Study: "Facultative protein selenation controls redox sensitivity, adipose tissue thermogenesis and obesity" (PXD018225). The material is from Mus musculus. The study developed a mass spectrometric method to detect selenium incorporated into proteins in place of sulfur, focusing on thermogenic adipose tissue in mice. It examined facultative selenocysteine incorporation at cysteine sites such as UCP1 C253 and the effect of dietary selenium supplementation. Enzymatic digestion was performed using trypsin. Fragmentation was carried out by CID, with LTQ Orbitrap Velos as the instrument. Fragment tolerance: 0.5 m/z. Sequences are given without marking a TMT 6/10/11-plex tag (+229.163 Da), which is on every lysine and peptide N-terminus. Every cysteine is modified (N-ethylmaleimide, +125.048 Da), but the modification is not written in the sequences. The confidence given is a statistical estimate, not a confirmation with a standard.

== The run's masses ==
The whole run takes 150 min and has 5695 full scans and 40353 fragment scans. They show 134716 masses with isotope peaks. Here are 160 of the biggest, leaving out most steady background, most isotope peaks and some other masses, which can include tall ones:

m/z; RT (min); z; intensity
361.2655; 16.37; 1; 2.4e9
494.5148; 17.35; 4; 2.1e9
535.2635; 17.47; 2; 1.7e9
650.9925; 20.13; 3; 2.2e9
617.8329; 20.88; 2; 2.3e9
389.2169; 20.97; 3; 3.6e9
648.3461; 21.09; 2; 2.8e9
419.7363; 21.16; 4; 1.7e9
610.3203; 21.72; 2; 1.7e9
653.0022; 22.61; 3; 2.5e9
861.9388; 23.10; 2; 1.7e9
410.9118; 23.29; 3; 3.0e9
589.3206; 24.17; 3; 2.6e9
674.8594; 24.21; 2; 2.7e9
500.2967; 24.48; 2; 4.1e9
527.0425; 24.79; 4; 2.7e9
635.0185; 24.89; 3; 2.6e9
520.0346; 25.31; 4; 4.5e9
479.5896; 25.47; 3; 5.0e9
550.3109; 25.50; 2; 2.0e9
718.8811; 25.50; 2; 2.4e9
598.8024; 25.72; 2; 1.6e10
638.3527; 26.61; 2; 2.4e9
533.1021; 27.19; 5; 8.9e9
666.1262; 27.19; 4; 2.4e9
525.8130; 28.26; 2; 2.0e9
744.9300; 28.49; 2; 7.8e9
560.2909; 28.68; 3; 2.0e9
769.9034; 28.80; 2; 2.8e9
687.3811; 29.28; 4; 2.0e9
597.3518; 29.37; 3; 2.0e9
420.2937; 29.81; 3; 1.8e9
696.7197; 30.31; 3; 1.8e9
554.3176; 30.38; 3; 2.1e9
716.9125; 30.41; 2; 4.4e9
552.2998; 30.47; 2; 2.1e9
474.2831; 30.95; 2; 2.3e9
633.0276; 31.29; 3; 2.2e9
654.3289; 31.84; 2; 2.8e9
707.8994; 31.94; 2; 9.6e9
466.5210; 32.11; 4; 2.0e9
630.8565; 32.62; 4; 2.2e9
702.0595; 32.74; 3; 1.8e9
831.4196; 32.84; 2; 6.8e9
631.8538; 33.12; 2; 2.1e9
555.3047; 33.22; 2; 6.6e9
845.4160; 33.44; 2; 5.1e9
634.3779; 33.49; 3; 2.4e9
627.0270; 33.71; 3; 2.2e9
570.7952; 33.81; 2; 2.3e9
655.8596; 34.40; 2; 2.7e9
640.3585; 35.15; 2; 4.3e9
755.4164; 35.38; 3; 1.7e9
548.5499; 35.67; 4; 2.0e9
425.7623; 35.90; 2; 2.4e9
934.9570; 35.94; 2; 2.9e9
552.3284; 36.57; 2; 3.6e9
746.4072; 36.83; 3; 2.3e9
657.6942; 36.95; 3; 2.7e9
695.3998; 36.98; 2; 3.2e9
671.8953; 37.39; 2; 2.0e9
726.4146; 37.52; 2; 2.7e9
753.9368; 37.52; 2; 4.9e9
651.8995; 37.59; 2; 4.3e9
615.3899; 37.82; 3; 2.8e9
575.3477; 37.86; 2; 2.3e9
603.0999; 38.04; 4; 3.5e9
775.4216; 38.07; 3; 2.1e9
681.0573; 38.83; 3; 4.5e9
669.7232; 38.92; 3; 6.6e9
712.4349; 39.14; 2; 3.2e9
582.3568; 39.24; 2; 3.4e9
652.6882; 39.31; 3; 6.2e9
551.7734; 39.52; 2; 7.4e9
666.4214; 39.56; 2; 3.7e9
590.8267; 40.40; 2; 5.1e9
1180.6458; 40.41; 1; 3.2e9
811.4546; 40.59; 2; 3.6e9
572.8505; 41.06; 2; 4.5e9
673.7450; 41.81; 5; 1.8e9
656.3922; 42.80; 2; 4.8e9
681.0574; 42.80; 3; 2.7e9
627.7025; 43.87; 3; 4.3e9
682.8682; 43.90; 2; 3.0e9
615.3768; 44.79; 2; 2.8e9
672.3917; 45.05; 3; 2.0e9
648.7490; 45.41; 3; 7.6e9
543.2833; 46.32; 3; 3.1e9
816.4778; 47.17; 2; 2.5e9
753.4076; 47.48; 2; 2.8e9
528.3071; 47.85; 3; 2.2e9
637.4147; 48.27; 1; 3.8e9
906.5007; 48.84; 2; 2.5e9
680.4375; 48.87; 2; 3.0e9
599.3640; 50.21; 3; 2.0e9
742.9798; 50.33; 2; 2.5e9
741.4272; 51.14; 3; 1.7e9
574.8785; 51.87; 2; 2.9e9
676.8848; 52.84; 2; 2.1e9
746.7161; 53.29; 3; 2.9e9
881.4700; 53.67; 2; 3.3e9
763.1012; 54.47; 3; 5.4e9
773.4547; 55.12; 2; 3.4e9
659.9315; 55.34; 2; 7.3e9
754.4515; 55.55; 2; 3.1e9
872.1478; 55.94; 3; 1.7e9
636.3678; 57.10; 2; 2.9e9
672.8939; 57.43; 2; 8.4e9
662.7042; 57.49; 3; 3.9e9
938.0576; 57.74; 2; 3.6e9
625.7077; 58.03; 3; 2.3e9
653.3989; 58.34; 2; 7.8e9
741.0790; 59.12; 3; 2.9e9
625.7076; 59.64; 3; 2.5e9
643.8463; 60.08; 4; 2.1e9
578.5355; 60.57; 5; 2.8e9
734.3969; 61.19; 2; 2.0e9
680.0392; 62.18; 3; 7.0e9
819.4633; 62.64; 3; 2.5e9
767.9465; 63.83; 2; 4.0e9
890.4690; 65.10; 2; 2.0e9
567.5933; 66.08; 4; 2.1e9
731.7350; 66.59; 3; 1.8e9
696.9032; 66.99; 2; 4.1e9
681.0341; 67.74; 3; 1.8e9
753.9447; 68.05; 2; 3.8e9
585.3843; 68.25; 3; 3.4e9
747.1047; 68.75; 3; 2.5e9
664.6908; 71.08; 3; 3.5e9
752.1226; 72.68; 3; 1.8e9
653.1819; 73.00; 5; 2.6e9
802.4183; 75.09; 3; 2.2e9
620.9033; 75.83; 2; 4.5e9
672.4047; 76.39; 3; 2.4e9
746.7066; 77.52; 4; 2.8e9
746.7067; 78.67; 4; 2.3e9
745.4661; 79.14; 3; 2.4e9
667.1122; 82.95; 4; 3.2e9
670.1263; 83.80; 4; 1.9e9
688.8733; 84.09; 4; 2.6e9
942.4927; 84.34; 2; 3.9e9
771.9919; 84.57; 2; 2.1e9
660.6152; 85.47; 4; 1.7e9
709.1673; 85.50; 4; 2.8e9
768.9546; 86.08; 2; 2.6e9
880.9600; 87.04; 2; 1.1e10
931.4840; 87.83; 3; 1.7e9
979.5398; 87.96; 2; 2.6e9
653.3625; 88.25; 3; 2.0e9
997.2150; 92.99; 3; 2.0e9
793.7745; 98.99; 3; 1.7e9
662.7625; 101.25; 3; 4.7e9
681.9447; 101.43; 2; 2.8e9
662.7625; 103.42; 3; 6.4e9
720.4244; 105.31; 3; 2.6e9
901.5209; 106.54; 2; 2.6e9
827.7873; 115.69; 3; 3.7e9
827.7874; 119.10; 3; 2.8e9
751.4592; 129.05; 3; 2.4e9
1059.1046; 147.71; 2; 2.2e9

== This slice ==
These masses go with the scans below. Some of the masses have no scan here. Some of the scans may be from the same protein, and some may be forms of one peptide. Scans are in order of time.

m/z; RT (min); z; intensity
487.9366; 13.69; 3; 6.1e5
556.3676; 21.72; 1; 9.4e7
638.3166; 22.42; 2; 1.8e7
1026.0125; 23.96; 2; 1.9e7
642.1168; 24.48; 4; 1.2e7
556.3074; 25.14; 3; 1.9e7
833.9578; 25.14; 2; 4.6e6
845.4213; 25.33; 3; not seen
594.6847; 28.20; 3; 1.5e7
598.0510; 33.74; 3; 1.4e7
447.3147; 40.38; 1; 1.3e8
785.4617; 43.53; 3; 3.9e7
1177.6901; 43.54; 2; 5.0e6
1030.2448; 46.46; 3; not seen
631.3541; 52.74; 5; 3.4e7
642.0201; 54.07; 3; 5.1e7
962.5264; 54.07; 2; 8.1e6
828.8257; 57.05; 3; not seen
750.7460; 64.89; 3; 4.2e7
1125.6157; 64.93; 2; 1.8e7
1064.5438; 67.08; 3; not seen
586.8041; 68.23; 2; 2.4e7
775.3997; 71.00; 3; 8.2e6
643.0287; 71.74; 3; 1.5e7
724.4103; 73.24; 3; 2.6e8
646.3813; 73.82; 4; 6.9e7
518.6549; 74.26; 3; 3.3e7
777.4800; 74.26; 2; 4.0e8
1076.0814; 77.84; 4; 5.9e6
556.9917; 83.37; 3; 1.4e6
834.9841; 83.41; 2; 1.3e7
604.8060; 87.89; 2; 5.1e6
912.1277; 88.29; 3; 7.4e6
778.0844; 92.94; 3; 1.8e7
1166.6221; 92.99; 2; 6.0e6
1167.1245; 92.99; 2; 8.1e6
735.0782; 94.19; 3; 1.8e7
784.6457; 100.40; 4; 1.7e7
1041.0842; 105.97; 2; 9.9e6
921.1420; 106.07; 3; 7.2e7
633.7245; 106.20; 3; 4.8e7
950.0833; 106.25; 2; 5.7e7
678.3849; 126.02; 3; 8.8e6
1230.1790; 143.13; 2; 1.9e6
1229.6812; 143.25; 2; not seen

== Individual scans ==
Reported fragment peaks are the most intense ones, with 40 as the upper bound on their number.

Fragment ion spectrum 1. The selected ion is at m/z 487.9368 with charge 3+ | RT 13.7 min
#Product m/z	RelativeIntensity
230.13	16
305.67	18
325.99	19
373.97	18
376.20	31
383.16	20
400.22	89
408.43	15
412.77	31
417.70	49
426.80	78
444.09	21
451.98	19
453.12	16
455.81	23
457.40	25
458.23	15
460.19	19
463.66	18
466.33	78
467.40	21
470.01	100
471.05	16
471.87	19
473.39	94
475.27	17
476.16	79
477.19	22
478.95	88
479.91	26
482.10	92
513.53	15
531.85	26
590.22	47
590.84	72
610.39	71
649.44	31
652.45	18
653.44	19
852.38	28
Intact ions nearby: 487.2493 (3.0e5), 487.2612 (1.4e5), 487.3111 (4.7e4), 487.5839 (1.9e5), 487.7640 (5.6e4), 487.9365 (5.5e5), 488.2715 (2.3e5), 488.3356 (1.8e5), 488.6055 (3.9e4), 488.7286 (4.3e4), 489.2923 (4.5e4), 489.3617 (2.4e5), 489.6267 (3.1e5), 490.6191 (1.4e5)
Candidate: LGHCSFSK
Assignment confidence: toss-up, 45%
Runners-up: none
Ions assigned:
m/z 305.67: y3++
m/z 373.97: y7+++ or b4-H2O++
m/z 376.20: y1+
m/z 383.16: b4++
m/z 400.22: b2+
m/z 426.80: b5++
m/z 463.66: y5++
m/z 482.10: prec-H2O+++
m/z 531.85: y6++
m/z 610.39: y3+
m/z 852.38: b5+

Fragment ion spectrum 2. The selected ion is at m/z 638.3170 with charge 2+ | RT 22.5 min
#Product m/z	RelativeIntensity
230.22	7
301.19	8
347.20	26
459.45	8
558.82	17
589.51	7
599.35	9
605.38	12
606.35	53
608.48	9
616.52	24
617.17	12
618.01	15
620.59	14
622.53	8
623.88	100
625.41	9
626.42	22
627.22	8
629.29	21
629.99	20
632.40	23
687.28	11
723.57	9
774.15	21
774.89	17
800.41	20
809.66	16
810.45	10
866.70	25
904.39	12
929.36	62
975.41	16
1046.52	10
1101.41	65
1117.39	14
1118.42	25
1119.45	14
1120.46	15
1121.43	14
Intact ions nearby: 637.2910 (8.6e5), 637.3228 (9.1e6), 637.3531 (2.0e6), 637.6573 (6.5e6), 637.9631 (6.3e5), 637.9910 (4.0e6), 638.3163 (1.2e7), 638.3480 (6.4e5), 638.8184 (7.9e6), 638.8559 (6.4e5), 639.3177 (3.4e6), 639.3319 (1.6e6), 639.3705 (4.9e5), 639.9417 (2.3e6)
Candidate: AASCLEGDR
Assignment confidence: near certain, 99%
Runners-up: none
Ions assigned:
m/z 301.19: b1+
m/z 347.20: y3+
m/z 589.51: y5+
m/z 629.29: prec-H2O++
m/z 687.28: b4+
m/z 800.41: b5+
m/z 904.39: y7+
m/z 929.36: b6+
m/z 975.41: y8+
m/z 1101.41: b8+

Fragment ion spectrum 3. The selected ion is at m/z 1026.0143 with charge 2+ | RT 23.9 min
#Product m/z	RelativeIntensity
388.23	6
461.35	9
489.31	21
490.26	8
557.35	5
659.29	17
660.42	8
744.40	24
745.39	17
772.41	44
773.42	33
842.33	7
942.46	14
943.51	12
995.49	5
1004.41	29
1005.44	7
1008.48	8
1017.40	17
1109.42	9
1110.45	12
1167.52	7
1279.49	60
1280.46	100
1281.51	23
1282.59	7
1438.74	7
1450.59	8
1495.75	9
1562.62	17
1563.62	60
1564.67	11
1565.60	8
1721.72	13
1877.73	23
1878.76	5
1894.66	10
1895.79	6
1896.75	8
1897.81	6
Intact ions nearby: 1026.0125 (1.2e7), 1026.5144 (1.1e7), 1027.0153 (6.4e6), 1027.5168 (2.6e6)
Candidate: TGTP(ox)GLP(ox)GPP(ox)GPMGPP(ox)GDR
Assignment confidence: long shot, 35%
Runners-up: none
Ions assigned:
m/z 388.23: b2+
m/z 461.35: a3+
m/z 489.31: b3+
m/z 490.26: b3+ M+1
m/z 557.35: y5+
m/z 659.29: b5+
m/z 660.42: b5+ M+1
m/z 744.40: a6+
m/z 772.41: b6+
m/z 842.33: y8+
m/z 942.46: b8+
m/z 995.49: y10-NH3+
m/z 1109.42: y11+
m/z 1279.49: y13+
m/z 1562.62: y16+

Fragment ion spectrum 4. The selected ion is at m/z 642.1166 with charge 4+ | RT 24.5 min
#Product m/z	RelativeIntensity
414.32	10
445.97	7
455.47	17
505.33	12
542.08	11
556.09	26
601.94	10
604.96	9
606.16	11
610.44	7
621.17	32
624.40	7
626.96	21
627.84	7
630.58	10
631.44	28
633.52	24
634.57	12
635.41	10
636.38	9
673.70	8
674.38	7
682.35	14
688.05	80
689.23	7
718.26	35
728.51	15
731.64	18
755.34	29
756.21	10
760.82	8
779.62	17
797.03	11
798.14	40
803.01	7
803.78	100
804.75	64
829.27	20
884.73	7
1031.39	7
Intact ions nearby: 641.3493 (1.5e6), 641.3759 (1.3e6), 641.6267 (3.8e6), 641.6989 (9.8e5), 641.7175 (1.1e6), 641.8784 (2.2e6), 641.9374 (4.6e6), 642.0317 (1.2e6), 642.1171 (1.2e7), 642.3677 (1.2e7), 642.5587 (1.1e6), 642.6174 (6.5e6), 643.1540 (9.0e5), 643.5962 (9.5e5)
Candidate: ALPQNKPRPLTQEEMAQR
Assignment confidence: near certain, 99%
Runners-up: none
Ions assigned:
m/z 414.32: b2+
m/z 505.33: y4+
m/z 556.09: b6++
m/z 601.94: y10++ or b12+++
m/z 688.05: b14+++
m/z 718.26: y16+++
m/z 728.51: y12++
m/z 755.34: b16+++
m/z 798.14: b17+++
m/z 829.27: b11-H2O++
m/z 1031.39: b14++

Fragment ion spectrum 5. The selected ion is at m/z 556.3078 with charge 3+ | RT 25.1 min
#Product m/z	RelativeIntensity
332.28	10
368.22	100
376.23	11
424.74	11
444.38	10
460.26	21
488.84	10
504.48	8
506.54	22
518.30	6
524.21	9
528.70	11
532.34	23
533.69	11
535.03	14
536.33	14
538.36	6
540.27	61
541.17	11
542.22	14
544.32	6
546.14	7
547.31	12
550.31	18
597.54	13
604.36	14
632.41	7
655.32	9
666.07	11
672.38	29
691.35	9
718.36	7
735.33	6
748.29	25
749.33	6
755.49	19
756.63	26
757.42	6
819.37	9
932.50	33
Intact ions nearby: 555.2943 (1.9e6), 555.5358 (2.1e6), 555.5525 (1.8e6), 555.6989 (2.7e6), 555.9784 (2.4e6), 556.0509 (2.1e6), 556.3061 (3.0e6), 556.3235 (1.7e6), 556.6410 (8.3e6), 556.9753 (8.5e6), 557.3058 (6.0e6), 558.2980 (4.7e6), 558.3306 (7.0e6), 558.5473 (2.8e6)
Candidate: RAYDLAGSCK
Assignment confidence: near certain, 99%
Runners-up: none
Ions assigned:
m/z 368.22: b4++
m/z 376.23: y1+
m/z 424.74: b5++
m/z 460.26: b6++
m/z 488.84: b7++
m/z 524.21: y7++
m/z 532.34: b8++
m/z 550.31: prec-H2O+++
m/z 604.36: y2+
m/z 632.41: y9-H2O++
m/z 691.35: y3+
m/z 718.36: b4-NH3+
m/z 735.33: b4+
m/z 748.29: y4+
m/z 749.33: y4+ M+1
m/z 819.37: y5+
m/z 932.50: y6+

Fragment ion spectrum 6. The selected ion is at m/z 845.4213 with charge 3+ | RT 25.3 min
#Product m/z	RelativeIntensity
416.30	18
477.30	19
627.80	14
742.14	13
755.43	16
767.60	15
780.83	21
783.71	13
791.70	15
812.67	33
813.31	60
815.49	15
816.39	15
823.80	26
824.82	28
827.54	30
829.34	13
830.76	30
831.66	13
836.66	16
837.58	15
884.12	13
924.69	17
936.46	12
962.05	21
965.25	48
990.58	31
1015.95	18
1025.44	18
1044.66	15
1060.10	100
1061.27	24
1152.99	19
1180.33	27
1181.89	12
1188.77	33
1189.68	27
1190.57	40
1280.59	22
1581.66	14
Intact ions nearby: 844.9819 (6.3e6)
Candidate: GEP(ox)GPGGRPGFPGTPGMQGPPGER
Assignment confidence: long shot, 20%
Runners-up: GEPGP(ox)GGRPGFPGTPGMQGPPGER, long shot, 20%
Localization is not certain.
Ions assigned for the leading candidate:
m/z 416.30: b2+
m/z 477.30: b8++
m/z 627.80: b11++
m/z 755.43: b14++
m/z 791.70: y16++
m/z 823.80: b16-H2O++ or b16-NH3++
m/z 936.46: b8-NH3+
m/z 962.05: b18++
m/z 990.58: b19++
m/z 1025.44: y10+
m/z 1060.10: y22++
m/z 1280.59: y13+
m/z 1581.66: y16+

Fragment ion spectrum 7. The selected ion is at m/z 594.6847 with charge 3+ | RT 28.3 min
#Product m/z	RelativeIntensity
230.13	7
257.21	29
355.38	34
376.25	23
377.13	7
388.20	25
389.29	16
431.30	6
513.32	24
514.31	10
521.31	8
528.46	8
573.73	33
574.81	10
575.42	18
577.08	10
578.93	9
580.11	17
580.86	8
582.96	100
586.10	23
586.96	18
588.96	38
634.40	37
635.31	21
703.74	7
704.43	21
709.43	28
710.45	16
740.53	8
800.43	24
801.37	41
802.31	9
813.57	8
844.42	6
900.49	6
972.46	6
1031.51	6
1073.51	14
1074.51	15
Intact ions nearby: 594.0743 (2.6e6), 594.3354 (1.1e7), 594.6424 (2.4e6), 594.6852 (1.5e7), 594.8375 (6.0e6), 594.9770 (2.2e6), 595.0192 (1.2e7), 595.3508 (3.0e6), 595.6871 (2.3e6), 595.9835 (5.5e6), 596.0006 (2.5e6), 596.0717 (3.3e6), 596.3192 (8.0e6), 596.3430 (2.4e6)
Candidate: YQLPPGSTPVHK
Assignment confidence: near certain, 99%
Runners-up: none
Ions assigned:
m/z 257.21: y2++
m/z 355.38: y4++
m/z 376.25: y1+
m/z 377.13: y1+ M+1
m/z 513.32: y2+
m/z 514.31: y2+ M+1
m/z 521.31: b2+
m/z 528.46: b8-H2O++
m/z 577.08: b9-H2O++
m/z 586.10: b9++
m/z 588.96: prec-H2O+++
m/z 634.40: b3+
m/z 703.74: b11++
m/z 709.43: y4+
m/z 710.45: y4+ M+1
m/z 800.43: a5+
m/z 972.46: b7+
m/z 1073.51: b8+

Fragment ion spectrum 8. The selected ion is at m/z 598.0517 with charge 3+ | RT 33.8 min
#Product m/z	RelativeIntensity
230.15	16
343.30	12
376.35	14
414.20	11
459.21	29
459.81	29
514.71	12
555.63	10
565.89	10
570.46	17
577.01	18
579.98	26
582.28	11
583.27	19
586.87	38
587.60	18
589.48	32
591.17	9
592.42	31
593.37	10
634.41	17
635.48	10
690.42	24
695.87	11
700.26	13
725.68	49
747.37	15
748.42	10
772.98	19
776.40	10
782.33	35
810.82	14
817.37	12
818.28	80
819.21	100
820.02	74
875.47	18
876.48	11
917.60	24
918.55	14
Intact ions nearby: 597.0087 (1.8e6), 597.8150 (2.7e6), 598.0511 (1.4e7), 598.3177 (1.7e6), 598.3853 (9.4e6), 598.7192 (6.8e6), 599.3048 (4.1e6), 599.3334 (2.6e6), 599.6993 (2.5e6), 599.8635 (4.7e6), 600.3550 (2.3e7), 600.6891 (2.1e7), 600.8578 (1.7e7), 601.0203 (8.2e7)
Candidate: LAGYLQPSKK
Assignment confidence: near certain, 99%
Runners-up: none
Ions assigned:
m/z 343.30: b1+
m/z 376.35: y1+
m/z 414.20: b2+
m/z 579.98: y6++
m/z 592.42: prec-H2O+++
m/z 634.41: b4+
m/z 690.42: y8++
m/z 725.68: y9++
m/z 747.37: b5+
m/z 875.47: b6+
m/z 876.48: b6+ M+1
m/z 917.60: y4+
m/z 918.55: y4+ M+1

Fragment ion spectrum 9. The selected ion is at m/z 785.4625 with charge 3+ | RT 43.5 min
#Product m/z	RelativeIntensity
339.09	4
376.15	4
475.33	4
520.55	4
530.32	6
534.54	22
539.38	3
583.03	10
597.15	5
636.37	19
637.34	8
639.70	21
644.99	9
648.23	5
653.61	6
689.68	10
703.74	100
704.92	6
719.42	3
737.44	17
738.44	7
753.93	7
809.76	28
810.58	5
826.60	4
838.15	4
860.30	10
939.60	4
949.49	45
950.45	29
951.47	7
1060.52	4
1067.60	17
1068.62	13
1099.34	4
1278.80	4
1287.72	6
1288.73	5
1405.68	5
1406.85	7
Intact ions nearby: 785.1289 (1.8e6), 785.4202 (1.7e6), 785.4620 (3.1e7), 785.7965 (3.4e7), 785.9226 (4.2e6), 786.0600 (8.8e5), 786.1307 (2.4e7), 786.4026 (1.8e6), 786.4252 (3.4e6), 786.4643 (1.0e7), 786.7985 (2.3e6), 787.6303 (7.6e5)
Candidate: RNNVILQPLQPDTPYK
Assignment confidence: near certain, 99%
Runners-up: none
Ions assigned:
m/z 376.15: y1+
m/z 475.33: y6++
m/z 534.54: b7++
m/z 583.03: b8++
m/z 636.37: y3+
m/z 637.34: y3+ M+1
m/z 639.70: b9++
m/z 703.74: b10++
m/z 719.42: y4-H2O+
m/z 737.44: y4+
m/z 738.44: y4+ M+1
m/z 809.76: b12++
m/z 826.60: b5+
m/z 860.30: b13++
m/z 939.60: b6+
m/z 949.49: y6+
m/z 950.45: y6+ M+1
m/z 1060.52: y7-NH3+
m/z 1067.60: b7+
m/z 1068.62: b7+ M+1
m/z 1287.72: y9+
m/z 1288.73: y9+ M+1
m/z 1405.68: b10+

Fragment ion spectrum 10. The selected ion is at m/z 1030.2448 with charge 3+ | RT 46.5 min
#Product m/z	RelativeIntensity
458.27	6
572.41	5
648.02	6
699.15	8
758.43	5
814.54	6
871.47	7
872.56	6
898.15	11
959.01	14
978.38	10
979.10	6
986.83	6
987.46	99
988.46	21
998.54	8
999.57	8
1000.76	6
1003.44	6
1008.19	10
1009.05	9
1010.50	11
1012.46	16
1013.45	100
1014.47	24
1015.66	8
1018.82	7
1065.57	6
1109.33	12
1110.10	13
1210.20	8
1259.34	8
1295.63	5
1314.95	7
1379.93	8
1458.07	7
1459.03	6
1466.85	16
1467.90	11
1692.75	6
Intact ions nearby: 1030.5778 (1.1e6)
Candidate: TLQVSLPAKPANDN(deam)DEFEKQR
Assignment confidence: toss-up, 45%
Runners-up: TLQVSLPAKPAN(deam)DNDEFEKQR, long shot, 25%; TLQVSLPAKPANDNDEFEKQR via the M+1 peak, long shot, 20%
The extra dalton could be deamidation or an isotope peak.
Ions assigned for the leading candidate:
m/z 572.41: b3+
m/z 699.15: b9++
m/z 758.43: b5+
m/z 871.47: b6+
m/z 1012.46: b15++
m/z 1065.57: y6+
m/z 1109.33: y15++
m/z 1259.34: y18++
m/z 1295.63: y8+
m/z 1379.93: y20++ or b9-NH3+
m/z 1458.07: b20++
m/z 1692.75: y12+

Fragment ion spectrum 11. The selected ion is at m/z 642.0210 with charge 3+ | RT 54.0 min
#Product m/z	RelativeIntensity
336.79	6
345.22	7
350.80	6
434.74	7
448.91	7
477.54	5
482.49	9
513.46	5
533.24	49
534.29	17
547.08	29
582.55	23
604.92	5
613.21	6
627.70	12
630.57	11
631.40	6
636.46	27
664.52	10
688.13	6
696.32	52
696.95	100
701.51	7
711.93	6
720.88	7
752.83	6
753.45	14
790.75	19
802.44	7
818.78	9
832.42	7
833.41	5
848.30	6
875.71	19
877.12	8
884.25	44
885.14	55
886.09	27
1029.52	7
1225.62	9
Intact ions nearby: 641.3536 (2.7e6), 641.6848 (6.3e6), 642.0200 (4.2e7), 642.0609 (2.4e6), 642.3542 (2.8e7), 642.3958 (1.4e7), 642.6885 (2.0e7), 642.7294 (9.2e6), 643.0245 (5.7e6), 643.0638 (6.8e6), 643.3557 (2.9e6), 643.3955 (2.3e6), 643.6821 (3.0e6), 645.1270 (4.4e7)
Candidate: DKFNEALDIMNR
Assignment confidence: near certain, 99%
Runners-up: none
Ions assigned:
m/z 345.22: b1+
m/z 482.49: b4++
m/z 533.24: y4+
m/z 534.29: y4+ M+1
m/z 547.08: b5++
m/z 582.55: b6++
m/z 696.32: b8++
m/z 752.83: b9++
m/z 790.75: y11++
m/z 818.78: b10++
m/z 832.42: y7+
m/z 875.71: b11++

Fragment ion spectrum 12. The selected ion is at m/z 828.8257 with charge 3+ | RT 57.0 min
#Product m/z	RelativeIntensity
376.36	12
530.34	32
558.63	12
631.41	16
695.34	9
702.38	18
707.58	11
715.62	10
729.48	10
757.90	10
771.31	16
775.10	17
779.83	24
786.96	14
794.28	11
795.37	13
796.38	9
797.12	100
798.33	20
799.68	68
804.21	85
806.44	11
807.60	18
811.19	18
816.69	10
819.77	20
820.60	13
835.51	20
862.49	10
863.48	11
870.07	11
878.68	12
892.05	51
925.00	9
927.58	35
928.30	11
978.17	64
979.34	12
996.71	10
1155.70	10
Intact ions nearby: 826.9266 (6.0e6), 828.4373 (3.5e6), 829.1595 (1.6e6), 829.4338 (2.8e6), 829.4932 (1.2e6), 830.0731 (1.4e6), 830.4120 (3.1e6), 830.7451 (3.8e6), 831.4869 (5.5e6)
Candidate: KPLTSNCTIQIATPGK
Assignment confidence: near certain, 99%
Runners-up: none
Ions assigned:
m/z 376.36: y1+
m/z 530.34: y3+
m/z 631.41: y4+
m/z 702.38: y5+
m/z 771.31: b9++
m/z 794.28: y12++
m/z 835.51: b10++ or y13-H2O++
m/z 892.05: b11++
m/z 927.58: b12++
m/z 978.17: b13++

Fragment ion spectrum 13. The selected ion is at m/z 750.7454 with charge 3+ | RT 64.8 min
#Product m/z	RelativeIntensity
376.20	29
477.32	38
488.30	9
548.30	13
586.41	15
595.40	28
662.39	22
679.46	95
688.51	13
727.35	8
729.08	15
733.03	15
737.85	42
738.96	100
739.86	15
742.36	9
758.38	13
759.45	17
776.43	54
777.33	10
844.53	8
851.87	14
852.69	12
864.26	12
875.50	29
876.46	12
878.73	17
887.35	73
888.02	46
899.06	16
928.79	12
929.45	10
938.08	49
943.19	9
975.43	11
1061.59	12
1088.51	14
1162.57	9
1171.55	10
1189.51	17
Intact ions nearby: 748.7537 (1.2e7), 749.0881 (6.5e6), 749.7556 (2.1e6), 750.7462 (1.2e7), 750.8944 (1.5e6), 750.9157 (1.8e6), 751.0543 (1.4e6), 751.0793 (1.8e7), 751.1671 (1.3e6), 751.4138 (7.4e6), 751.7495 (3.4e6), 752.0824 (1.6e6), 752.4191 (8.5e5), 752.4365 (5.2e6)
Candidate: SSLAGSDGALTWVNNATK
Assignment confidence: near certain, 99%
Runners-up: none
Ions assigned:
m/z 376.20: y1+
m/z 477.32: y2+
m/z 488.30: b9++
m/z 548.30: y3+
m/z 586.41: b11-H2O++
m/z 595.40: b11++
m/z 662.39: y4+
m/z 679.46: b12-H2O++
m/z 688.51: b12++
m/z 729.08: b13-H2O++
m/z 737.85: b13++
m/z 758.38: y5-H2O+
m/z 776.43: y5+
m/z 777.33: y5+ M+1
m/z 851.87: b15++
m/z 875.50: y6+
m/z 887.35: b16++
m/z 938.08: b17++
m/z 975.43: b9+
m/z 1061.59: y7+
m/z 1088.51: b10+
m/z 1162.57: y8+
m/z 1171.55: b11-H2O+
m/z 1189.51: b11+

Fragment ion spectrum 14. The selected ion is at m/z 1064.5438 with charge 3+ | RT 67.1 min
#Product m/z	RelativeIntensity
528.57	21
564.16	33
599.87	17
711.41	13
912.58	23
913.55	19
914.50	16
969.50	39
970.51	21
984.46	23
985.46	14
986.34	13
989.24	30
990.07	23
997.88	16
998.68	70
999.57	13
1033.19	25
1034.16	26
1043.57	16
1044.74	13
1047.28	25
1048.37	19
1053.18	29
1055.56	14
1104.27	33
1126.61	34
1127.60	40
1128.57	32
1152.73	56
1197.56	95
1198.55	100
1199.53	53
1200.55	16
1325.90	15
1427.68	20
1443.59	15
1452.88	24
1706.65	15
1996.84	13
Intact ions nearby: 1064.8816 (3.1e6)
Candidate: PIEAAMAAAAAPGSGNGVGGGGGTAGPGSGAGTLPR
Assignment confidence: very likely, 90%
Runners-up: none
Ions assigned:
m/z 528.57: b9++
m/z 711.41: b5+
m/z 912.58: y10+
m/z 969.50: y11+
m/z 970.51: y11+ M+1
m/z 984.46: b8+
m/z 985.46: b8+ M+1
m/z 997.88: y25++ or b22++
m/z 1055.56: b9+
m/z 1104.27: y28++
m/z 1126.61: b10+
m/z 1197.56: b11+
m/z 1198.55: y14+
m/z 1199.53: y14+ M+1

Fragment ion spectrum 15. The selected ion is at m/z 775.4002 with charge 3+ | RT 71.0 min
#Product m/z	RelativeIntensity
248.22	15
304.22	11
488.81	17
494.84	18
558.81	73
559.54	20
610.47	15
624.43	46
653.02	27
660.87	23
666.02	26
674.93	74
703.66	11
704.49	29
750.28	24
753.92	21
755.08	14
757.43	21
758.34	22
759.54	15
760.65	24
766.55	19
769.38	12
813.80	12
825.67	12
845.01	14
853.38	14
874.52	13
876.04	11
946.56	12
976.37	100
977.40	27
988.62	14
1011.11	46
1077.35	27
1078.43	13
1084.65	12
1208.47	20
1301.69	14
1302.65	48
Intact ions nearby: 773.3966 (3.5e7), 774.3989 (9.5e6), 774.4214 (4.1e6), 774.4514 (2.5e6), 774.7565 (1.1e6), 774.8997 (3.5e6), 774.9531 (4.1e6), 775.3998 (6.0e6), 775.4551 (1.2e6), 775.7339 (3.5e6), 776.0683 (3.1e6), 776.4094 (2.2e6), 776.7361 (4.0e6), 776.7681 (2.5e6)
Candidate: RVINLYQMTPEMWEER
Assignment confidence: near certain, 99%
Runners-up: none
Ions assigned:
m/z 304.22: y2+
m/z 488.81: y7++
m/z 494.84: b6++
m/z 558.81: b7++
m/z 624.43: b8++
m/z 666.02: b9-H2O++
m/z 674.93: b9++
m/z 750.28: y5+
m/z 769.38: prec-H2O+++
m/z 825.67: b5+
m/z 853.38: b12++
m/z 946.56: b13++
m/z 976.37: y7+
m/z 977.40: y7+ M+1
m/z 988.62: b6+
m/z 1011.11: b14++
m/z 1077.35: y8+
m/z 1078.43: y8+ M+1
m/z 1208.47: y9+

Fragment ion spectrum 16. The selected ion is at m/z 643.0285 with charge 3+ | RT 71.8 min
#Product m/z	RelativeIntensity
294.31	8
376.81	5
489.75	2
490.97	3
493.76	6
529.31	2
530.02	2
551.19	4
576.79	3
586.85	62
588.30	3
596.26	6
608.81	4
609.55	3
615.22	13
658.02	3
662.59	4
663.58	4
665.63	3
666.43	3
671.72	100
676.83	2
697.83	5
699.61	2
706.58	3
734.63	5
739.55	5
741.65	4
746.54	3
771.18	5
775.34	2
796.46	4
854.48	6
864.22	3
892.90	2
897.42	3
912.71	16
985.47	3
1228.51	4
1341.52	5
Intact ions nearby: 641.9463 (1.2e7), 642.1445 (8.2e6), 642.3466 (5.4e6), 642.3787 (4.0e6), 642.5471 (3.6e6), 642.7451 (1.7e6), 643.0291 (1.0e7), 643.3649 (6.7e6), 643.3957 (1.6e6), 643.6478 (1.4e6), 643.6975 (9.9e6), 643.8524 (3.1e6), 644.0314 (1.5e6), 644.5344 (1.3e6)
Candidate: SYSSSLMDQIPIK
Assignment confidence: very likely, 85%
Runners-up: none
Ions assigned:
m/z 586.85: y3+
m/z 615.22: b9++
m/z 671.72: b10++
m/z 699.61: y4+
m/z 854.48: b6+
m/z 985.47: b7+
m/z 1228.51: b9+
m/z 1341.52: b10+

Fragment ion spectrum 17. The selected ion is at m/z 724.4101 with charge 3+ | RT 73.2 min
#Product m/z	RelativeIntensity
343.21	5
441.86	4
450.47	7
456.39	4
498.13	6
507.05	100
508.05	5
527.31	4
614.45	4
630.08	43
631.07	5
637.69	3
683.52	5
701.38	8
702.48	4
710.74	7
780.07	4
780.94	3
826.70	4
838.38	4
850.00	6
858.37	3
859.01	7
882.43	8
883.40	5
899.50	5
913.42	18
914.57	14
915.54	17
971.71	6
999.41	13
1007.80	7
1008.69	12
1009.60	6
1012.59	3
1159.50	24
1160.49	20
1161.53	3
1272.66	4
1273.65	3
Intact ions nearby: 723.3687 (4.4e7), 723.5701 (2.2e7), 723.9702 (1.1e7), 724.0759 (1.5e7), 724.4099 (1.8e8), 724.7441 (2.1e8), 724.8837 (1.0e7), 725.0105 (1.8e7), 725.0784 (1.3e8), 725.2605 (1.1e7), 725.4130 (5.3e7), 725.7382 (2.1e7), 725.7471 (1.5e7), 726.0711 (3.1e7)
Candidate: IIASSPDMDLPTVSALRR
Assignment confidence: near certain, 99%
Runners-up: none
Ions assigned:
m/z 343.21: b1+
m/z 456.39: b2+
m/z 507.05: y9++
m/z 527.31: b3+
m/z 614.45: b4+
m/z 630.08: y11++
m/z 701.38: y6+ or b5+
m/z 858.37: y16++
m/z 882.43: y8-NH3+
m/z 883.40: y8-NH3+ M+1
m/z 899.50: y8+
m/z 913.42: b7+
m/z 999.41: b17++
m/z 1012.59: y9+
m/z 1159.50: b9+
m/z 1160.49: b9+ M+1
m/z 1272.66: b10+
m/z 1273.65: b10+ M+1

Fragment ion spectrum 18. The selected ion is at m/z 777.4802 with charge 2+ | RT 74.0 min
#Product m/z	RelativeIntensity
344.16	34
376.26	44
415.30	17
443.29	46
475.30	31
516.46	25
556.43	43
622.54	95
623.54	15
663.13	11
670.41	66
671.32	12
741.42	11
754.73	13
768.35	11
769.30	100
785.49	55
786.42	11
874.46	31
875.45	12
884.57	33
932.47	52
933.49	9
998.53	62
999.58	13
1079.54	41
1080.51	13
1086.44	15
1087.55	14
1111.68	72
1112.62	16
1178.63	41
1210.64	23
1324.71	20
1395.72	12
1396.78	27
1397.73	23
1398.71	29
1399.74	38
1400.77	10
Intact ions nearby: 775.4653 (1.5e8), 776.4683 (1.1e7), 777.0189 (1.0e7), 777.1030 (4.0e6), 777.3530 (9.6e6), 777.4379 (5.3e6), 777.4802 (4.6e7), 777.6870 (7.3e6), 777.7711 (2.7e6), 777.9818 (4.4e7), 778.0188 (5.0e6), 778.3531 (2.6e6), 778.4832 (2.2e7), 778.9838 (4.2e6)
Candidate: NVLNVYFVK
Assignment confidence: near certain, 99%
Runners-up: none
Ions assigned:
m/z 344.16: b1+
m/z 376.26: y1+
m/z 415.30: a2+
m/z 443.29: b2+
m/z 475.30: y2+
m/z 556.43: b3+ or y7++
m/z 622.54: y3+
m/z 623.54: y3+ M+1
m/z 670.41: b4+
m/z 671.32: b4+ M+1
m/z 741.42: a5+
m/z 785.49: y4+
m/z 786.42: y4+ M+1
m/z 884.57: y5+
m/z 932.47: b6+
m/z 933.49: b6+ M+1
m/z 998.53: y6+
m/z 999.58: y6+ M+1
m/z 1079.54: b7+
m/z 1080.51: b7+ M+1
m/z 1111.68: y7+
m/z 1112.62: y7+ M+1
m/z 1178.63: b8+
m/z 1210.64: y8+

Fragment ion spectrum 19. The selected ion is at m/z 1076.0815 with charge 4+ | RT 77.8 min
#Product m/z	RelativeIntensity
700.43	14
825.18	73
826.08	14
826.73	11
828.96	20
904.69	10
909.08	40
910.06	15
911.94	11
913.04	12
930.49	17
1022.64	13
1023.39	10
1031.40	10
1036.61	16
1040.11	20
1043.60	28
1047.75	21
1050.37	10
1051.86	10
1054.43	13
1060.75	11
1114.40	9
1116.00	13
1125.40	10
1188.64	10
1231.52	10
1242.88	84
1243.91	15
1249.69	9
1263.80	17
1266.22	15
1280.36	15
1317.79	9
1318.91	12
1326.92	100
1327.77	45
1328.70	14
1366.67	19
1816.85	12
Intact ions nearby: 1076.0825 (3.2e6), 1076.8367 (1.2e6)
Candidate: TAPLPPAGQATTFQMTLNGKPAPPPQSQSPEVEQLGR via the M+1 peak
Assignment confidence: toss-up, 55%
Runners-up: none
Ions assigned:
m/z 825.18: y15++
m/z 909.08: y17++
m/z 1116.00: y19++
m/z 1242.88: b20++
m/z 1280.36: y22++
m/z 1317.79: b12-H2O+ or b22-H2O++
m/z 1326.92: b22++
m/z 1816.85: y17+

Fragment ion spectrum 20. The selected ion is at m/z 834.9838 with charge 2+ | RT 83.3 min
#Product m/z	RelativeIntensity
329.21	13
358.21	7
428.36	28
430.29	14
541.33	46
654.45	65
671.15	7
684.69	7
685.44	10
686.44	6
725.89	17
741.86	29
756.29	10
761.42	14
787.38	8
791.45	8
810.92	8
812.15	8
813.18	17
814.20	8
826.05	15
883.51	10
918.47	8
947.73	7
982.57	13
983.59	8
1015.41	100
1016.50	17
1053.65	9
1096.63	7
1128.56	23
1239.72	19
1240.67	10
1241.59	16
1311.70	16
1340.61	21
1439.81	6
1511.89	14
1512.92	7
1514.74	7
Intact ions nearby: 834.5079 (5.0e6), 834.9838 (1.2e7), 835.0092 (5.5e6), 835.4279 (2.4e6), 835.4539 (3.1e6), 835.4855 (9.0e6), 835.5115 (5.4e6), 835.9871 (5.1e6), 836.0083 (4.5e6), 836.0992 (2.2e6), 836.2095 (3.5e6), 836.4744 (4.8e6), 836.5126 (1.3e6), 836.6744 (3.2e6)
Candidate: VVIIPPFEDGTPR
Assignment confidence: near certain, 99%
Runners-up: none
Ions assigned:
m/z 329.21: b1+
m/z 428.36: b2+
m/z 430.29: y4+
m/z 541.33: b3+
m/z 654.45: b4+
m/z 671.15: y12++
m/z 826.05: prec-H2O++
m/z 918.47: y8+
m/z 1015.41: y9+
m/z 1016.50: y9+ M+1
m/z 1096.63: a8+
m/z 1128.56: y10+
m/z 1239.72: b9+
m/z 1240.67: b9+ M+1
m/z 1241.59: y11+
m/z 1340.61: y12+

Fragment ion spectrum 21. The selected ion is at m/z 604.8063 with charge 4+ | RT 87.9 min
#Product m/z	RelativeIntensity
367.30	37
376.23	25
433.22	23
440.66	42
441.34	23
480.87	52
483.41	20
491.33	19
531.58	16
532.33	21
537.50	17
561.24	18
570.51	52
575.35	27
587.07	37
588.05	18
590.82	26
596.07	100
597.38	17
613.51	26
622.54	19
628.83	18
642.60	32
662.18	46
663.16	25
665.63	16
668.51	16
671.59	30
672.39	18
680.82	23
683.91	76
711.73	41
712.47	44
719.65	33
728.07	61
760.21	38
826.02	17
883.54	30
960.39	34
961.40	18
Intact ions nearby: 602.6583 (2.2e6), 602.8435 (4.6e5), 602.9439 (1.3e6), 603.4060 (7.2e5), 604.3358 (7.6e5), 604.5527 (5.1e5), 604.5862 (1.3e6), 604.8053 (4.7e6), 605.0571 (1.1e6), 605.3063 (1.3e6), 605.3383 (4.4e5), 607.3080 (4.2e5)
Candidate: VETPSHPGGVSEEFWERSR via the M+1 peak
Assignment confidence: toss-up, 40%
Runners-up: none
Ions assigned:
m/z 367.30: y5++
m/z 440.66: b6++ or y6++
m/z 537.50: b9-H2O++
m/z 596.07: b10++
m/z 613.51: y9++
m/z 719.65: y12++

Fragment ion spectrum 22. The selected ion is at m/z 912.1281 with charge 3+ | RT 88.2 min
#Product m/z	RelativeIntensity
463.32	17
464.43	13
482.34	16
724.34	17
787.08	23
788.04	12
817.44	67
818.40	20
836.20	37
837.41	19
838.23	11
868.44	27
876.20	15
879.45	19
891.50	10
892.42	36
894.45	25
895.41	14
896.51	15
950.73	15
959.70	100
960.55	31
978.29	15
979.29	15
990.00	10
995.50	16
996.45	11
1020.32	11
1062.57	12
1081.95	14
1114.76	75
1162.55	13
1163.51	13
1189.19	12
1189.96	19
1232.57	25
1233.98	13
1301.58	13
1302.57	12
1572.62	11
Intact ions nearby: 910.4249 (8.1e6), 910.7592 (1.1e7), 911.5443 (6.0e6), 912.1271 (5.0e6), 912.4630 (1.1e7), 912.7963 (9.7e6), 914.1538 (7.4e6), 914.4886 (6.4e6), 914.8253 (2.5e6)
Candidate: GVSASSVPFTPSSPLLSCSQEGSR
Assignment confidence: very likely, 90%
Runners-up: none
Ions assigned:
m/z 787.08: y14++
m/z 817.44: b7+
m/z 818.40: b7+ M+1
m/z 879.45: b16++
m/z 891.50: y7+
m/z 896.51: b8-H2O+
m/z 959.70: y17++
m/z 978.29: y8+
m/z 1162.55: b10+
m/z 1301.58: y11+
m/z 1302.57: y11+ M+1
m/z 1572.62: y14+

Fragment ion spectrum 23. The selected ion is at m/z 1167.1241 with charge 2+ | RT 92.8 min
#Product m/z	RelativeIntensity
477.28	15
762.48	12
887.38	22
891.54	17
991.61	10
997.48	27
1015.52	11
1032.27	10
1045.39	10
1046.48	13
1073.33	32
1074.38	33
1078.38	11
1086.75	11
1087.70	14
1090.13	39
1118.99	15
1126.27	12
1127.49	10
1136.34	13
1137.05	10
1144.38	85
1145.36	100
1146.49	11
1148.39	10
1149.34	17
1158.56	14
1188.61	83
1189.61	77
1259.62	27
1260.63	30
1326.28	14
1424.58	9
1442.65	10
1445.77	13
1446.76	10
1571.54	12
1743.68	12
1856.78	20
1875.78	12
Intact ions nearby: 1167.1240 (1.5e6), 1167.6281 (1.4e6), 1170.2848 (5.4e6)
Candidate: DISNCWAPTVETAITK via the M+1 peak
Assignment confidence: toss-up, 45%
Runners-up: DISN(deam)CWAPTVETAITK, toss-up, 45%
The extra dalton could be deamidation or an isotope peak.
Ions assigned for the leading candidate:
m/z 477.28: y2+
m/z 762.48: y5+
m/z 887.38: b5+
m/z 891.54: y6+
m/z 1045.39: a6+
m/z 1073.33: b6+
m/z 1144.38: b7+
m/z 1158.56: prec-NH3++
m/z 1188.61: y9+
m/z 1189.61: y9+ M+1
m/z 1259.62: y10+
m/z 1424.58: b10-NH3+
m/z 1445.77: y11+
m/z 1446.76: y11+ M+1

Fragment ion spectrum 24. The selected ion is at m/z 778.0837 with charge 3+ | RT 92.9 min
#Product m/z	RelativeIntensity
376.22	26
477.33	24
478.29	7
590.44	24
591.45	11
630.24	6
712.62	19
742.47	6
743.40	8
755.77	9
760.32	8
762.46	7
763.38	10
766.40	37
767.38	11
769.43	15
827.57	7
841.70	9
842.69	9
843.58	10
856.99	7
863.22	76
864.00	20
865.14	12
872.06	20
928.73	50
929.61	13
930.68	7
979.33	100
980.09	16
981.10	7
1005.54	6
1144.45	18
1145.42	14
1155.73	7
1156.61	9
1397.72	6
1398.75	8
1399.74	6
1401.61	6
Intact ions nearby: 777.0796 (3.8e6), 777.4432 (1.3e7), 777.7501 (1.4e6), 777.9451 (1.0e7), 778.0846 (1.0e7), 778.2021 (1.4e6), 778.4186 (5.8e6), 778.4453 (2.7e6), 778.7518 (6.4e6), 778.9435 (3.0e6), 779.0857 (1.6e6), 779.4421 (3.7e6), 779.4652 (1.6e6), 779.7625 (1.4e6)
Candidate: DISNCWAPTVETAITK
Assignment confidence: very likely, 90%
Runners-up: none
Ions assigned:
m/z 376.22: y1+
m/z 477.33: y2+
m/z 478.29: y2+ M+1
m/z 590.44: y3+
m/z 591.45: y3+ M+1
m/z 630.24: y10++
m/z 712.62: b10-H2O++
m/z 762.46: y5+
m/z 827.57: b12-H2O++
m/z 863.22: b13-H2O++
m/z 872.06: b13++
m/z 928.73: b14++
m/z 979.33: b15++
m/z 1144.45: b7+
m/z 1145.42: b7+ M+1

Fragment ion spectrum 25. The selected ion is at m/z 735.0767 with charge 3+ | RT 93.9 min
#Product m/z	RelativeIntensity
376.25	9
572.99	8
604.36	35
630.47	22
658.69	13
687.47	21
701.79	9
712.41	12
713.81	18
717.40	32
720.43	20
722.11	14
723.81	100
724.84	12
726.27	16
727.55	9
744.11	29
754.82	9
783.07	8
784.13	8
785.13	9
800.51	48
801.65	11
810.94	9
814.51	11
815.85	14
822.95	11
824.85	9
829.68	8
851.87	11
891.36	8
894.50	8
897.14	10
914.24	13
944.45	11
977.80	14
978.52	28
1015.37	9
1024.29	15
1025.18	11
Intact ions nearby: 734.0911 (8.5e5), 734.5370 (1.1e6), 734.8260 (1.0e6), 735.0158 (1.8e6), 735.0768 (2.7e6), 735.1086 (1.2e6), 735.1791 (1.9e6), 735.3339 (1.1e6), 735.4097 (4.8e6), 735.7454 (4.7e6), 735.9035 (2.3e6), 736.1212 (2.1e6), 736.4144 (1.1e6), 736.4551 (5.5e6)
Candidate: LEGTSLDSQVGGLICK
Assignment confidence: very likely, 90%
Runners-up: none
Ions assigned:
m/z 376.25: y1+
m/z 604.36: y2+
m/z 630.47: b4+ or b10++
m/z 687.47: y10++ or b12++
m/z 717.40: y3+ or b5+
m/z 744.11: y11++ or b13++
m/z 800.51: b14++
m/z 944.45: y6+

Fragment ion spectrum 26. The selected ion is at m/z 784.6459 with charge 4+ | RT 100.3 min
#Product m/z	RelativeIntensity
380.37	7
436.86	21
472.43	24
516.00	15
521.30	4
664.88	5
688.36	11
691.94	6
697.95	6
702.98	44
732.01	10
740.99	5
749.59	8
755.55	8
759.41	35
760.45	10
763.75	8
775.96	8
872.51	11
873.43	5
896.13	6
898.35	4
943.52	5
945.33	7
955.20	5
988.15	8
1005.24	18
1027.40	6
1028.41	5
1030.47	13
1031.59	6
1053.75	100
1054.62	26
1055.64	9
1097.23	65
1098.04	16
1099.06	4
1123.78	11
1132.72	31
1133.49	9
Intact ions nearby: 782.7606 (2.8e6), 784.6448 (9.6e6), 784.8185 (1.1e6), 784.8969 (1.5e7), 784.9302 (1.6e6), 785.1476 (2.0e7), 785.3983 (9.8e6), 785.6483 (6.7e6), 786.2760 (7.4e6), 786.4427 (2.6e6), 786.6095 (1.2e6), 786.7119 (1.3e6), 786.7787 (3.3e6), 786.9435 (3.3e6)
Candidate: SELEAIASPPAETHVFTVEDFDAFQR
Assignment confidence: very likely, 90%
Runners-up: none
Ions assigned:
m/z 436.86: b6++
m/z 472.43: b7++
m/z 516.00: b8++
m/z 521.30: y4+
m/z 688.36: b4+
m/z 702.98: y18+++
m/z 732.01: y19+++
m/z 755.55: y20+++
m/z 759.41: b5+
m/z 760.45: b5+ M+1
m/z 872.51: b6+
m/z 873.43: b6+ M+1
m/z 898.35: y7+
m/z 943.52: b7+
m/z 955.20: b16++
m/z 1005.24: y17++
m/z 1027.40: y8+
m/z 1028.41: y8+ M+1
m/z 1030.47: b8+
m/z 1031.59: b8+ M+1
m/z 1053.75: y18++
m/z 1097.23: y19++
m/z 1123.78: y20-H2O++
m/z 1132.72: y20++

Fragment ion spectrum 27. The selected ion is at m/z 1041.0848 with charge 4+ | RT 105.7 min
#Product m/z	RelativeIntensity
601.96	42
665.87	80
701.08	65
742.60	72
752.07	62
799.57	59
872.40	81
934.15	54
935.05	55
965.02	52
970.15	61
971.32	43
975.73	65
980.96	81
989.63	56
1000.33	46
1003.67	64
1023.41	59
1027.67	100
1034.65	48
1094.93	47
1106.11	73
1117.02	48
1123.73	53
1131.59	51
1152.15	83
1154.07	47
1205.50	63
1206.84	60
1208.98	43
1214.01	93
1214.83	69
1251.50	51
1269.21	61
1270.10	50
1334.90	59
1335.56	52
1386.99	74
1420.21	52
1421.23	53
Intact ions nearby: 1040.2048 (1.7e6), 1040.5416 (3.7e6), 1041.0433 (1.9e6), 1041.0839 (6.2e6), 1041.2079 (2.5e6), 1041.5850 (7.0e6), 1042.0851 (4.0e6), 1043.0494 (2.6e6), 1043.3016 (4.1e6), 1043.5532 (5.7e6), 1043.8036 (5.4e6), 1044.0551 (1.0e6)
Candidate: not identified

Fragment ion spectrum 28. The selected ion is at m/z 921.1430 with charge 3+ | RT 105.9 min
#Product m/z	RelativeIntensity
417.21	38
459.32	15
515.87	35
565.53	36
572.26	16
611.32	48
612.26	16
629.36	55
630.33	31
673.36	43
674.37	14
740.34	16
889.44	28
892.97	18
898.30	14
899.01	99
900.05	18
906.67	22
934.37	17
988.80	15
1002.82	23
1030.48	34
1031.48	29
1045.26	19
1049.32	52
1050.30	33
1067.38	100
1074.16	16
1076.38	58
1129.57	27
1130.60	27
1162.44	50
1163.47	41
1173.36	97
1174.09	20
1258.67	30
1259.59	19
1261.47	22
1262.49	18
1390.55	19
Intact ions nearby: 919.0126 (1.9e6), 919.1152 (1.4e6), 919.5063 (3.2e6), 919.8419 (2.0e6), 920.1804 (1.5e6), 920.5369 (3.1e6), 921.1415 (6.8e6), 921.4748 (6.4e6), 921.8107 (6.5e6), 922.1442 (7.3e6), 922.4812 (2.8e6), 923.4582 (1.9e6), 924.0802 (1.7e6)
Candidate: DVQTPFLVELEVLDGHE(-h2o)PDGGQR
Assignment confidence: toss-up, 60%
Runners-up: DVQTPFLVELEVLDGHEPD(-h2o)GGQR, long shot, 20%; DVQTPFLVELEVLD(-h2o)GHEPDGGQR, long shot, 10%
Localization is not certain.
Ions assigned for the leading candidate:
m/z 417.21: y4+
m/z 572.26: b3+
m/z 629.36: y6+
m/z 673.36: b4+
m/z 674.37: b4+ M+1
m/z 740.34: y7+
m/z 889.44: a6+
m/z 934.37: y9+
m/z 1030.48: b7+
m/z 1045.26: y19++
m/z 1049.32: y10+
m/z 1050.30: y10+ M+1
m/z 1067.38: b17++
m/z 1129.57: b8+
m/z 1162.44: y11+
m/z 1163.47: y11+ M+1
m/z 1173.36: b19++
m/z 1258.67: b9+
m/z 1259.59: b9+ M+1
m/z 1261.47: y12+
m/z 1262.49: y12+ M+1
m/z 1390.55: y13+

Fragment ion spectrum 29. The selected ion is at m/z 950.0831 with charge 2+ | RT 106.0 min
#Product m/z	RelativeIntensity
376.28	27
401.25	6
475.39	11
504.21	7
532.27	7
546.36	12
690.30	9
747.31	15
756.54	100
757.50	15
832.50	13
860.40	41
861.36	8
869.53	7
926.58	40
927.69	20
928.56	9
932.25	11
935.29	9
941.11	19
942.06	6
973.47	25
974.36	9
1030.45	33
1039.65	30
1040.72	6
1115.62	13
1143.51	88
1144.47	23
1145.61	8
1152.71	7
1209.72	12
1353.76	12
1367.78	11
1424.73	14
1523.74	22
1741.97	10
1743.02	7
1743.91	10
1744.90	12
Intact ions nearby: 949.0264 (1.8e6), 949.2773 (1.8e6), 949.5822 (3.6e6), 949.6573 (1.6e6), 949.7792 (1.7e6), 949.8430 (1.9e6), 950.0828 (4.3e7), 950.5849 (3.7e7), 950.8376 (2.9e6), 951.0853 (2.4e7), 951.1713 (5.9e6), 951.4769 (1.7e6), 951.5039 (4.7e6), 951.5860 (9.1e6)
Candidate: GNMGTGILGLPLAVK
Assignment confidence: near certain, 99%
Runners-up: none
Ions assigned:
m/z 376.28: y1+
m/z 401.25: b2+
m/z 475.39: y2+
m/z 504.21: a3+
m/z 532.27: b3+
m/z 546.36: y3+
m/z 690.30: b5+
m/z 747.31: b6+
m/z 756.54: y5+
m/z 757.50: y5+ M+1
m/z 832.50: a7+
m/z 860.40: b7+
m/z 861.36: b7+ M+1
m/z 869.53: y6+
m/z 926.58: y7+
m/z 927.69: y7+ M+1
m/z 941.11: prec-H2O++
m/z 973.47: b8+
m/z 974.36: b8+ M+1
m/z 1030.45: b9+
m/z 1039.65: y8+
m/z 1040.72: y8+ M+1
m/z 1115.62: a10+
m/z 1143.51: b10+
m/z 1144.47: b10+ M+1
m/z 1152.71: y9+
m/z 1209.72: y10+
m/z 1353.76: b12+
m/z 1367.78: y12+
m/z 1424.73: b13+
m/z 1523.74: b14+

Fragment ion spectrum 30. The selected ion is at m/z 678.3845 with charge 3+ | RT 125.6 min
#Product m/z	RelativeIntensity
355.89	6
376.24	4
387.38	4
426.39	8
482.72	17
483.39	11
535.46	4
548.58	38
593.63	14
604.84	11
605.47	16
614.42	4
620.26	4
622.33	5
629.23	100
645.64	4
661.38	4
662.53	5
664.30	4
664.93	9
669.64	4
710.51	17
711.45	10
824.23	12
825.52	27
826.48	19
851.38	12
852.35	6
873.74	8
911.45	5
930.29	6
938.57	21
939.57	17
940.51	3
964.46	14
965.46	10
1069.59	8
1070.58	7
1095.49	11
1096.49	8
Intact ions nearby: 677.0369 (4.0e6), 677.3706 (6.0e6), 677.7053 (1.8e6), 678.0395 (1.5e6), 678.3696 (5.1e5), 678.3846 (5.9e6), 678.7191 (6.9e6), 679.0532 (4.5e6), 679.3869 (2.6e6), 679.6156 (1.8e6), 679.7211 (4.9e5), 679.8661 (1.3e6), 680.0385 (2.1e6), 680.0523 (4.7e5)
Candidate: YTQNDLMIDPLIVLR
Assignment confidence: near certain, 99%
Runners-up: none
Ions assigned:
m/z 355.89: y6++
m/z 387.38: y3+
m/z 482.72: b6++
m/z 535.46: y9++
m/z 548.58: b7++
m/z 604.84: b8++
m/z 622.33: b3+
m/z 662.53: b9++
m/z 710.51: y6+
m/z 711.45: y6+ M+1
m/z 824.23: b12++
m/z 825.52: y7+
m/z 826.48: y7+ M+1
m/z 851.38: b5+
m/z 852.35: b5+ M+1
m/z 873.74: b13++
m/z 938.57: y8+
m/z 964.46: b6+
m/z 965.46: b6+ M+1
m/z 1069.59: y9+
m/z 1095.49: b7+
m/z 1096.49: b7+ M+1

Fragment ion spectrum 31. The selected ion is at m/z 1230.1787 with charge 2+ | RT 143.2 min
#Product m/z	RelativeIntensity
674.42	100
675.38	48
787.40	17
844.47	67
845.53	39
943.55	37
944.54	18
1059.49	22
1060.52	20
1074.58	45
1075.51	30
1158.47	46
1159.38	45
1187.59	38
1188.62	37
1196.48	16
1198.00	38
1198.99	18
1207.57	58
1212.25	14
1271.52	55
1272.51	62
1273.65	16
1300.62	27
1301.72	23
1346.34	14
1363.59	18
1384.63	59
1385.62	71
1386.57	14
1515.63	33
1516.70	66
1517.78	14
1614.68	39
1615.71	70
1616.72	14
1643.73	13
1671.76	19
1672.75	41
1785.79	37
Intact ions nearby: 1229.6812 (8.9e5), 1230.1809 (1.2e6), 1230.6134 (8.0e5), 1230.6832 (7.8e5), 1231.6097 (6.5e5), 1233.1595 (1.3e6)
Candidate: TIEECEVILMVGLPGSGK via the M+1 peak
Assignment confidence: very likely, 90%
Runners-up: none
Ions assigned:
m/z 674.42: y5+
m/z 675.38: y5+ M+1
m/z 787.40: y6+
m/z 844.47: y7+
m/z 845.53: y7+ M+1
m/z 943.55: y8+ or y15++
m/z 1059.49: b6+
m/z 1074.58: y9+
m/z 1075.51: y9+ M+1
m/z 1158.47: b7+
m/z 1187.59: y10+
m/z 1271.52: b8+
m/z 1300.62: y11+
m/z 1301.72: y11+ M+1
m/z 1384.63: b9+
m/z 1515.63: b10+
m/z 1614.68: b11+
m/z 1643.73: a12+
m/z 1671.76: b12+

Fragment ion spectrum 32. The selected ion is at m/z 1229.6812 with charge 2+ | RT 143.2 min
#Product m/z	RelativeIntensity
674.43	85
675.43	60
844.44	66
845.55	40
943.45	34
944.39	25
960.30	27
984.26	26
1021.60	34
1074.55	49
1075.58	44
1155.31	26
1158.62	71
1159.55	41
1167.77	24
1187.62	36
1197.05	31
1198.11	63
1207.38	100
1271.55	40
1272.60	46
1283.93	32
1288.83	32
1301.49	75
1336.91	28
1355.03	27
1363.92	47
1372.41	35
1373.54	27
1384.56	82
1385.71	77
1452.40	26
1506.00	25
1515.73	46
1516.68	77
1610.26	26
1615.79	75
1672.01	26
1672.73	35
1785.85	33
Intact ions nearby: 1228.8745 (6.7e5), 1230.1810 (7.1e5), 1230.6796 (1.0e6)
Candidate: TIEECEVILMVGLPGSGK
Assignment confidence: very likely, 90%
Runners-up: none
Ions assigned:
m/z 674.43: y5+
m/z 844.44: y7+
m/z 845.55: y7+ M+1
m/z 943.45: y8+ or y15++
m/z 1074.55: y9+
m/z 1158.62: b7+
m/z 1159.55: b7+ M+1
m/z 1187.62: y10+
m/z 1271.55: b8+
m/z 1384.56: b9+
m/z 1385.71: b9+ M+1
m/z 1515.73: b10+

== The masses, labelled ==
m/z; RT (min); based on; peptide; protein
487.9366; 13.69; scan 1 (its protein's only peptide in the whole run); LGHCSFSK (only a guess); Card6, if the peptide is right (rests on one peptide)
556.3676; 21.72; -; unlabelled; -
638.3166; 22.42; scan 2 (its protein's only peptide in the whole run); AASCLEGDR; Pgls (rests on one peptide)
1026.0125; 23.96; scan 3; TGTP(ox)GLP(ox)GPP(ox)GPMGPP(ox)GDR (only a guess); Col12a1, if the peptide is right
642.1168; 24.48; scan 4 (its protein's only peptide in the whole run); ALPQNKPRPLTQEEMAQR; Efl1 (rests on one peptide)
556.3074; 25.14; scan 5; RAYDLAGSCK; Top2b
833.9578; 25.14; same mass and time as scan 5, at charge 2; RAYDLAGSCK; Top2b
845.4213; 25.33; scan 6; GEP(ox)GPGGRPGFPGTPGMQGPPGER (only a guess); Col12a1, if the peptide is right
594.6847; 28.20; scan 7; YQLPPGSTPVHK; Polrmt
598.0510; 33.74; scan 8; LAGYLQPSKK; Polrmt
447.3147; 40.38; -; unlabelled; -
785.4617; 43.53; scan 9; RNNVILQPLQPDTPYK; Col12a1
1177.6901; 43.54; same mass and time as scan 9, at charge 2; RNNVILQPLQPDTPYK; Col12a1
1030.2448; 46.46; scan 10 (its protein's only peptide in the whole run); TLQVSLPAKPANDN(deam)DEFEKQR (uncertain); Tdrd3 (rests on one peptide)
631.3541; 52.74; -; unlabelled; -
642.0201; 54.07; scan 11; DKFNEALDIMNR; Tfip11
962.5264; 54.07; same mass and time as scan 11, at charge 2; DKFNEALDIMNR; Tfip11
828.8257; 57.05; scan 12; KPLTSNCTIQIATPGK; Wdr43
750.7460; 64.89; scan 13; SSLAGSDGALTWVNNATK; Top2b
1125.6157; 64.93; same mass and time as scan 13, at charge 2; SSLAGSDGALTWVNNATK; Top2b
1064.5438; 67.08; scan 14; PIEAAMAAAAAPGSGNGVGGGGGTAGPGSGAGTLPR; Tomm70
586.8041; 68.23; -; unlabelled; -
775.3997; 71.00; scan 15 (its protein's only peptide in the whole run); RVINLYQMTPEMWEER; Nf2 (rests on one peptide)
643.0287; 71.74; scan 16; SYSSSLMDQIPIK; Ints2
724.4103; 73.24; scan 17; IIASSPDMDLPTVSALRR; Pycr2
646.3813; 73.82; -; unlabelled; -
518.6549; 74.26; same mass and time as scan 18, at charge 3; NVLNVYFVK; Fitm2
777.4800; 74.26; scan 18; NVLNVYFVK; Fitm2
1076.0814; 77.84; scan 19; TAPLPPAGQATTFQMTLNGKPAPPPQSQSPEVEQLGR via the M+1 peak (uncertain); Nup98, if the peptide is right
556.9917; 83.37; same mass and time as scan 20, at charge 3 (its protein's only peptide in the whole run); VVIIPPFEDGTPR; Sipa1l3 (rests on one peptide)
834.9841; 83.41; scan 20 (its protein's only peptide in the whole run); VVIIPPFEDGTPR; Sipa1l3 (rests on one peptide)
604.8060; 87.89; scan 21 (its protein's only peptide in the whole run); VETPSHPGGVSEEFWERSR via the M+1 peak (only a guess); Dhx38, if the peptide is right (rests on one peptide)
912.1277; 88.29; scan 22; GVSASSVPFTPSSPLLSCSQEGSR; Git1
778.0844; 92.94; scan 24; DISNCWAPTVETAITK; Wdr43
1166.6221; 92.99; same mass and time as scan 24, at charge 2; DISNCWAPTVETAITK; Wdr43
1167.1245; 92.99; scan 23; DISNCWAPTVETAITK via the M+1 peak (uncertain); Wdr43
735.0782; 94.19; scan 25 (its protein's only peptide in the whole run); LEGTSLDSQVGGLICK; Dhx38 (rests on one peptide)
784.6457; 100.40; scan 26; SELEAIASPPAETHVFTVEDFDAFQR; Col12a1
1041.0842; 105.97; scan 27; unlabelled; -
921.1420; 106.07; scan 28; DVQTPFLVELEVLDGHE(-h2o)PDGGQR (site uncertain); Acot2
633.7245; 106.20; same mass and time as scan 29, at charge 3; GNMGTGILGLPLAVK; Slc36a2
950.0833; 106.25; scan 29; GNMGTGILGLPLAVK; Slc36a2
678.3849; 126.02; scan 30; YTQNDLMIDPLIVLR; Ints2
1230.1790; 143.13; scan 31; TIEECEVILMVGLPGSGK via the M+1 peak; Hnrnpul2
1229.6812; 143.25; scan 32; TIEECEVILMVGLPGSGK; Hnrnpul2

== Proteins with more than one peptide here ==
- Scans 5 and 13: 2 peptides of DNA topoisomerase 2-beta (Top2b, Q64511). These scans cover residues 4-21 and 251-260 of its 1612 residues.
- Scans 7 and 8: 2 peptides of DNA-directed RNA polymerase, mitochondrial (Polrmt, Q8BKF1). These scans cover residues 140-149 and 715-726 of its 1207 residues.
- Scans 9 and 26: 2 peptides of Collagen alpha-1(XII) chain (Col12a1, Q60847). These scans cover residues 582-607 and 2079-2094 of its 3120 residues. Scans 3 and 6 may belong here too.
- Scans 12, 23 and 24: 2 peptides of WD repeat-containing protein 43 (Wdr43, Q6ZQL4). These scans cover residues 308-323 and 375-390 of its 677 residues.
- Scans 16 and 30: 2 peptides of Integrator complex subunit 2 (Ints2, Q80UK8). These scans cover residues 671-683 and 841-855 of its 1198 residues.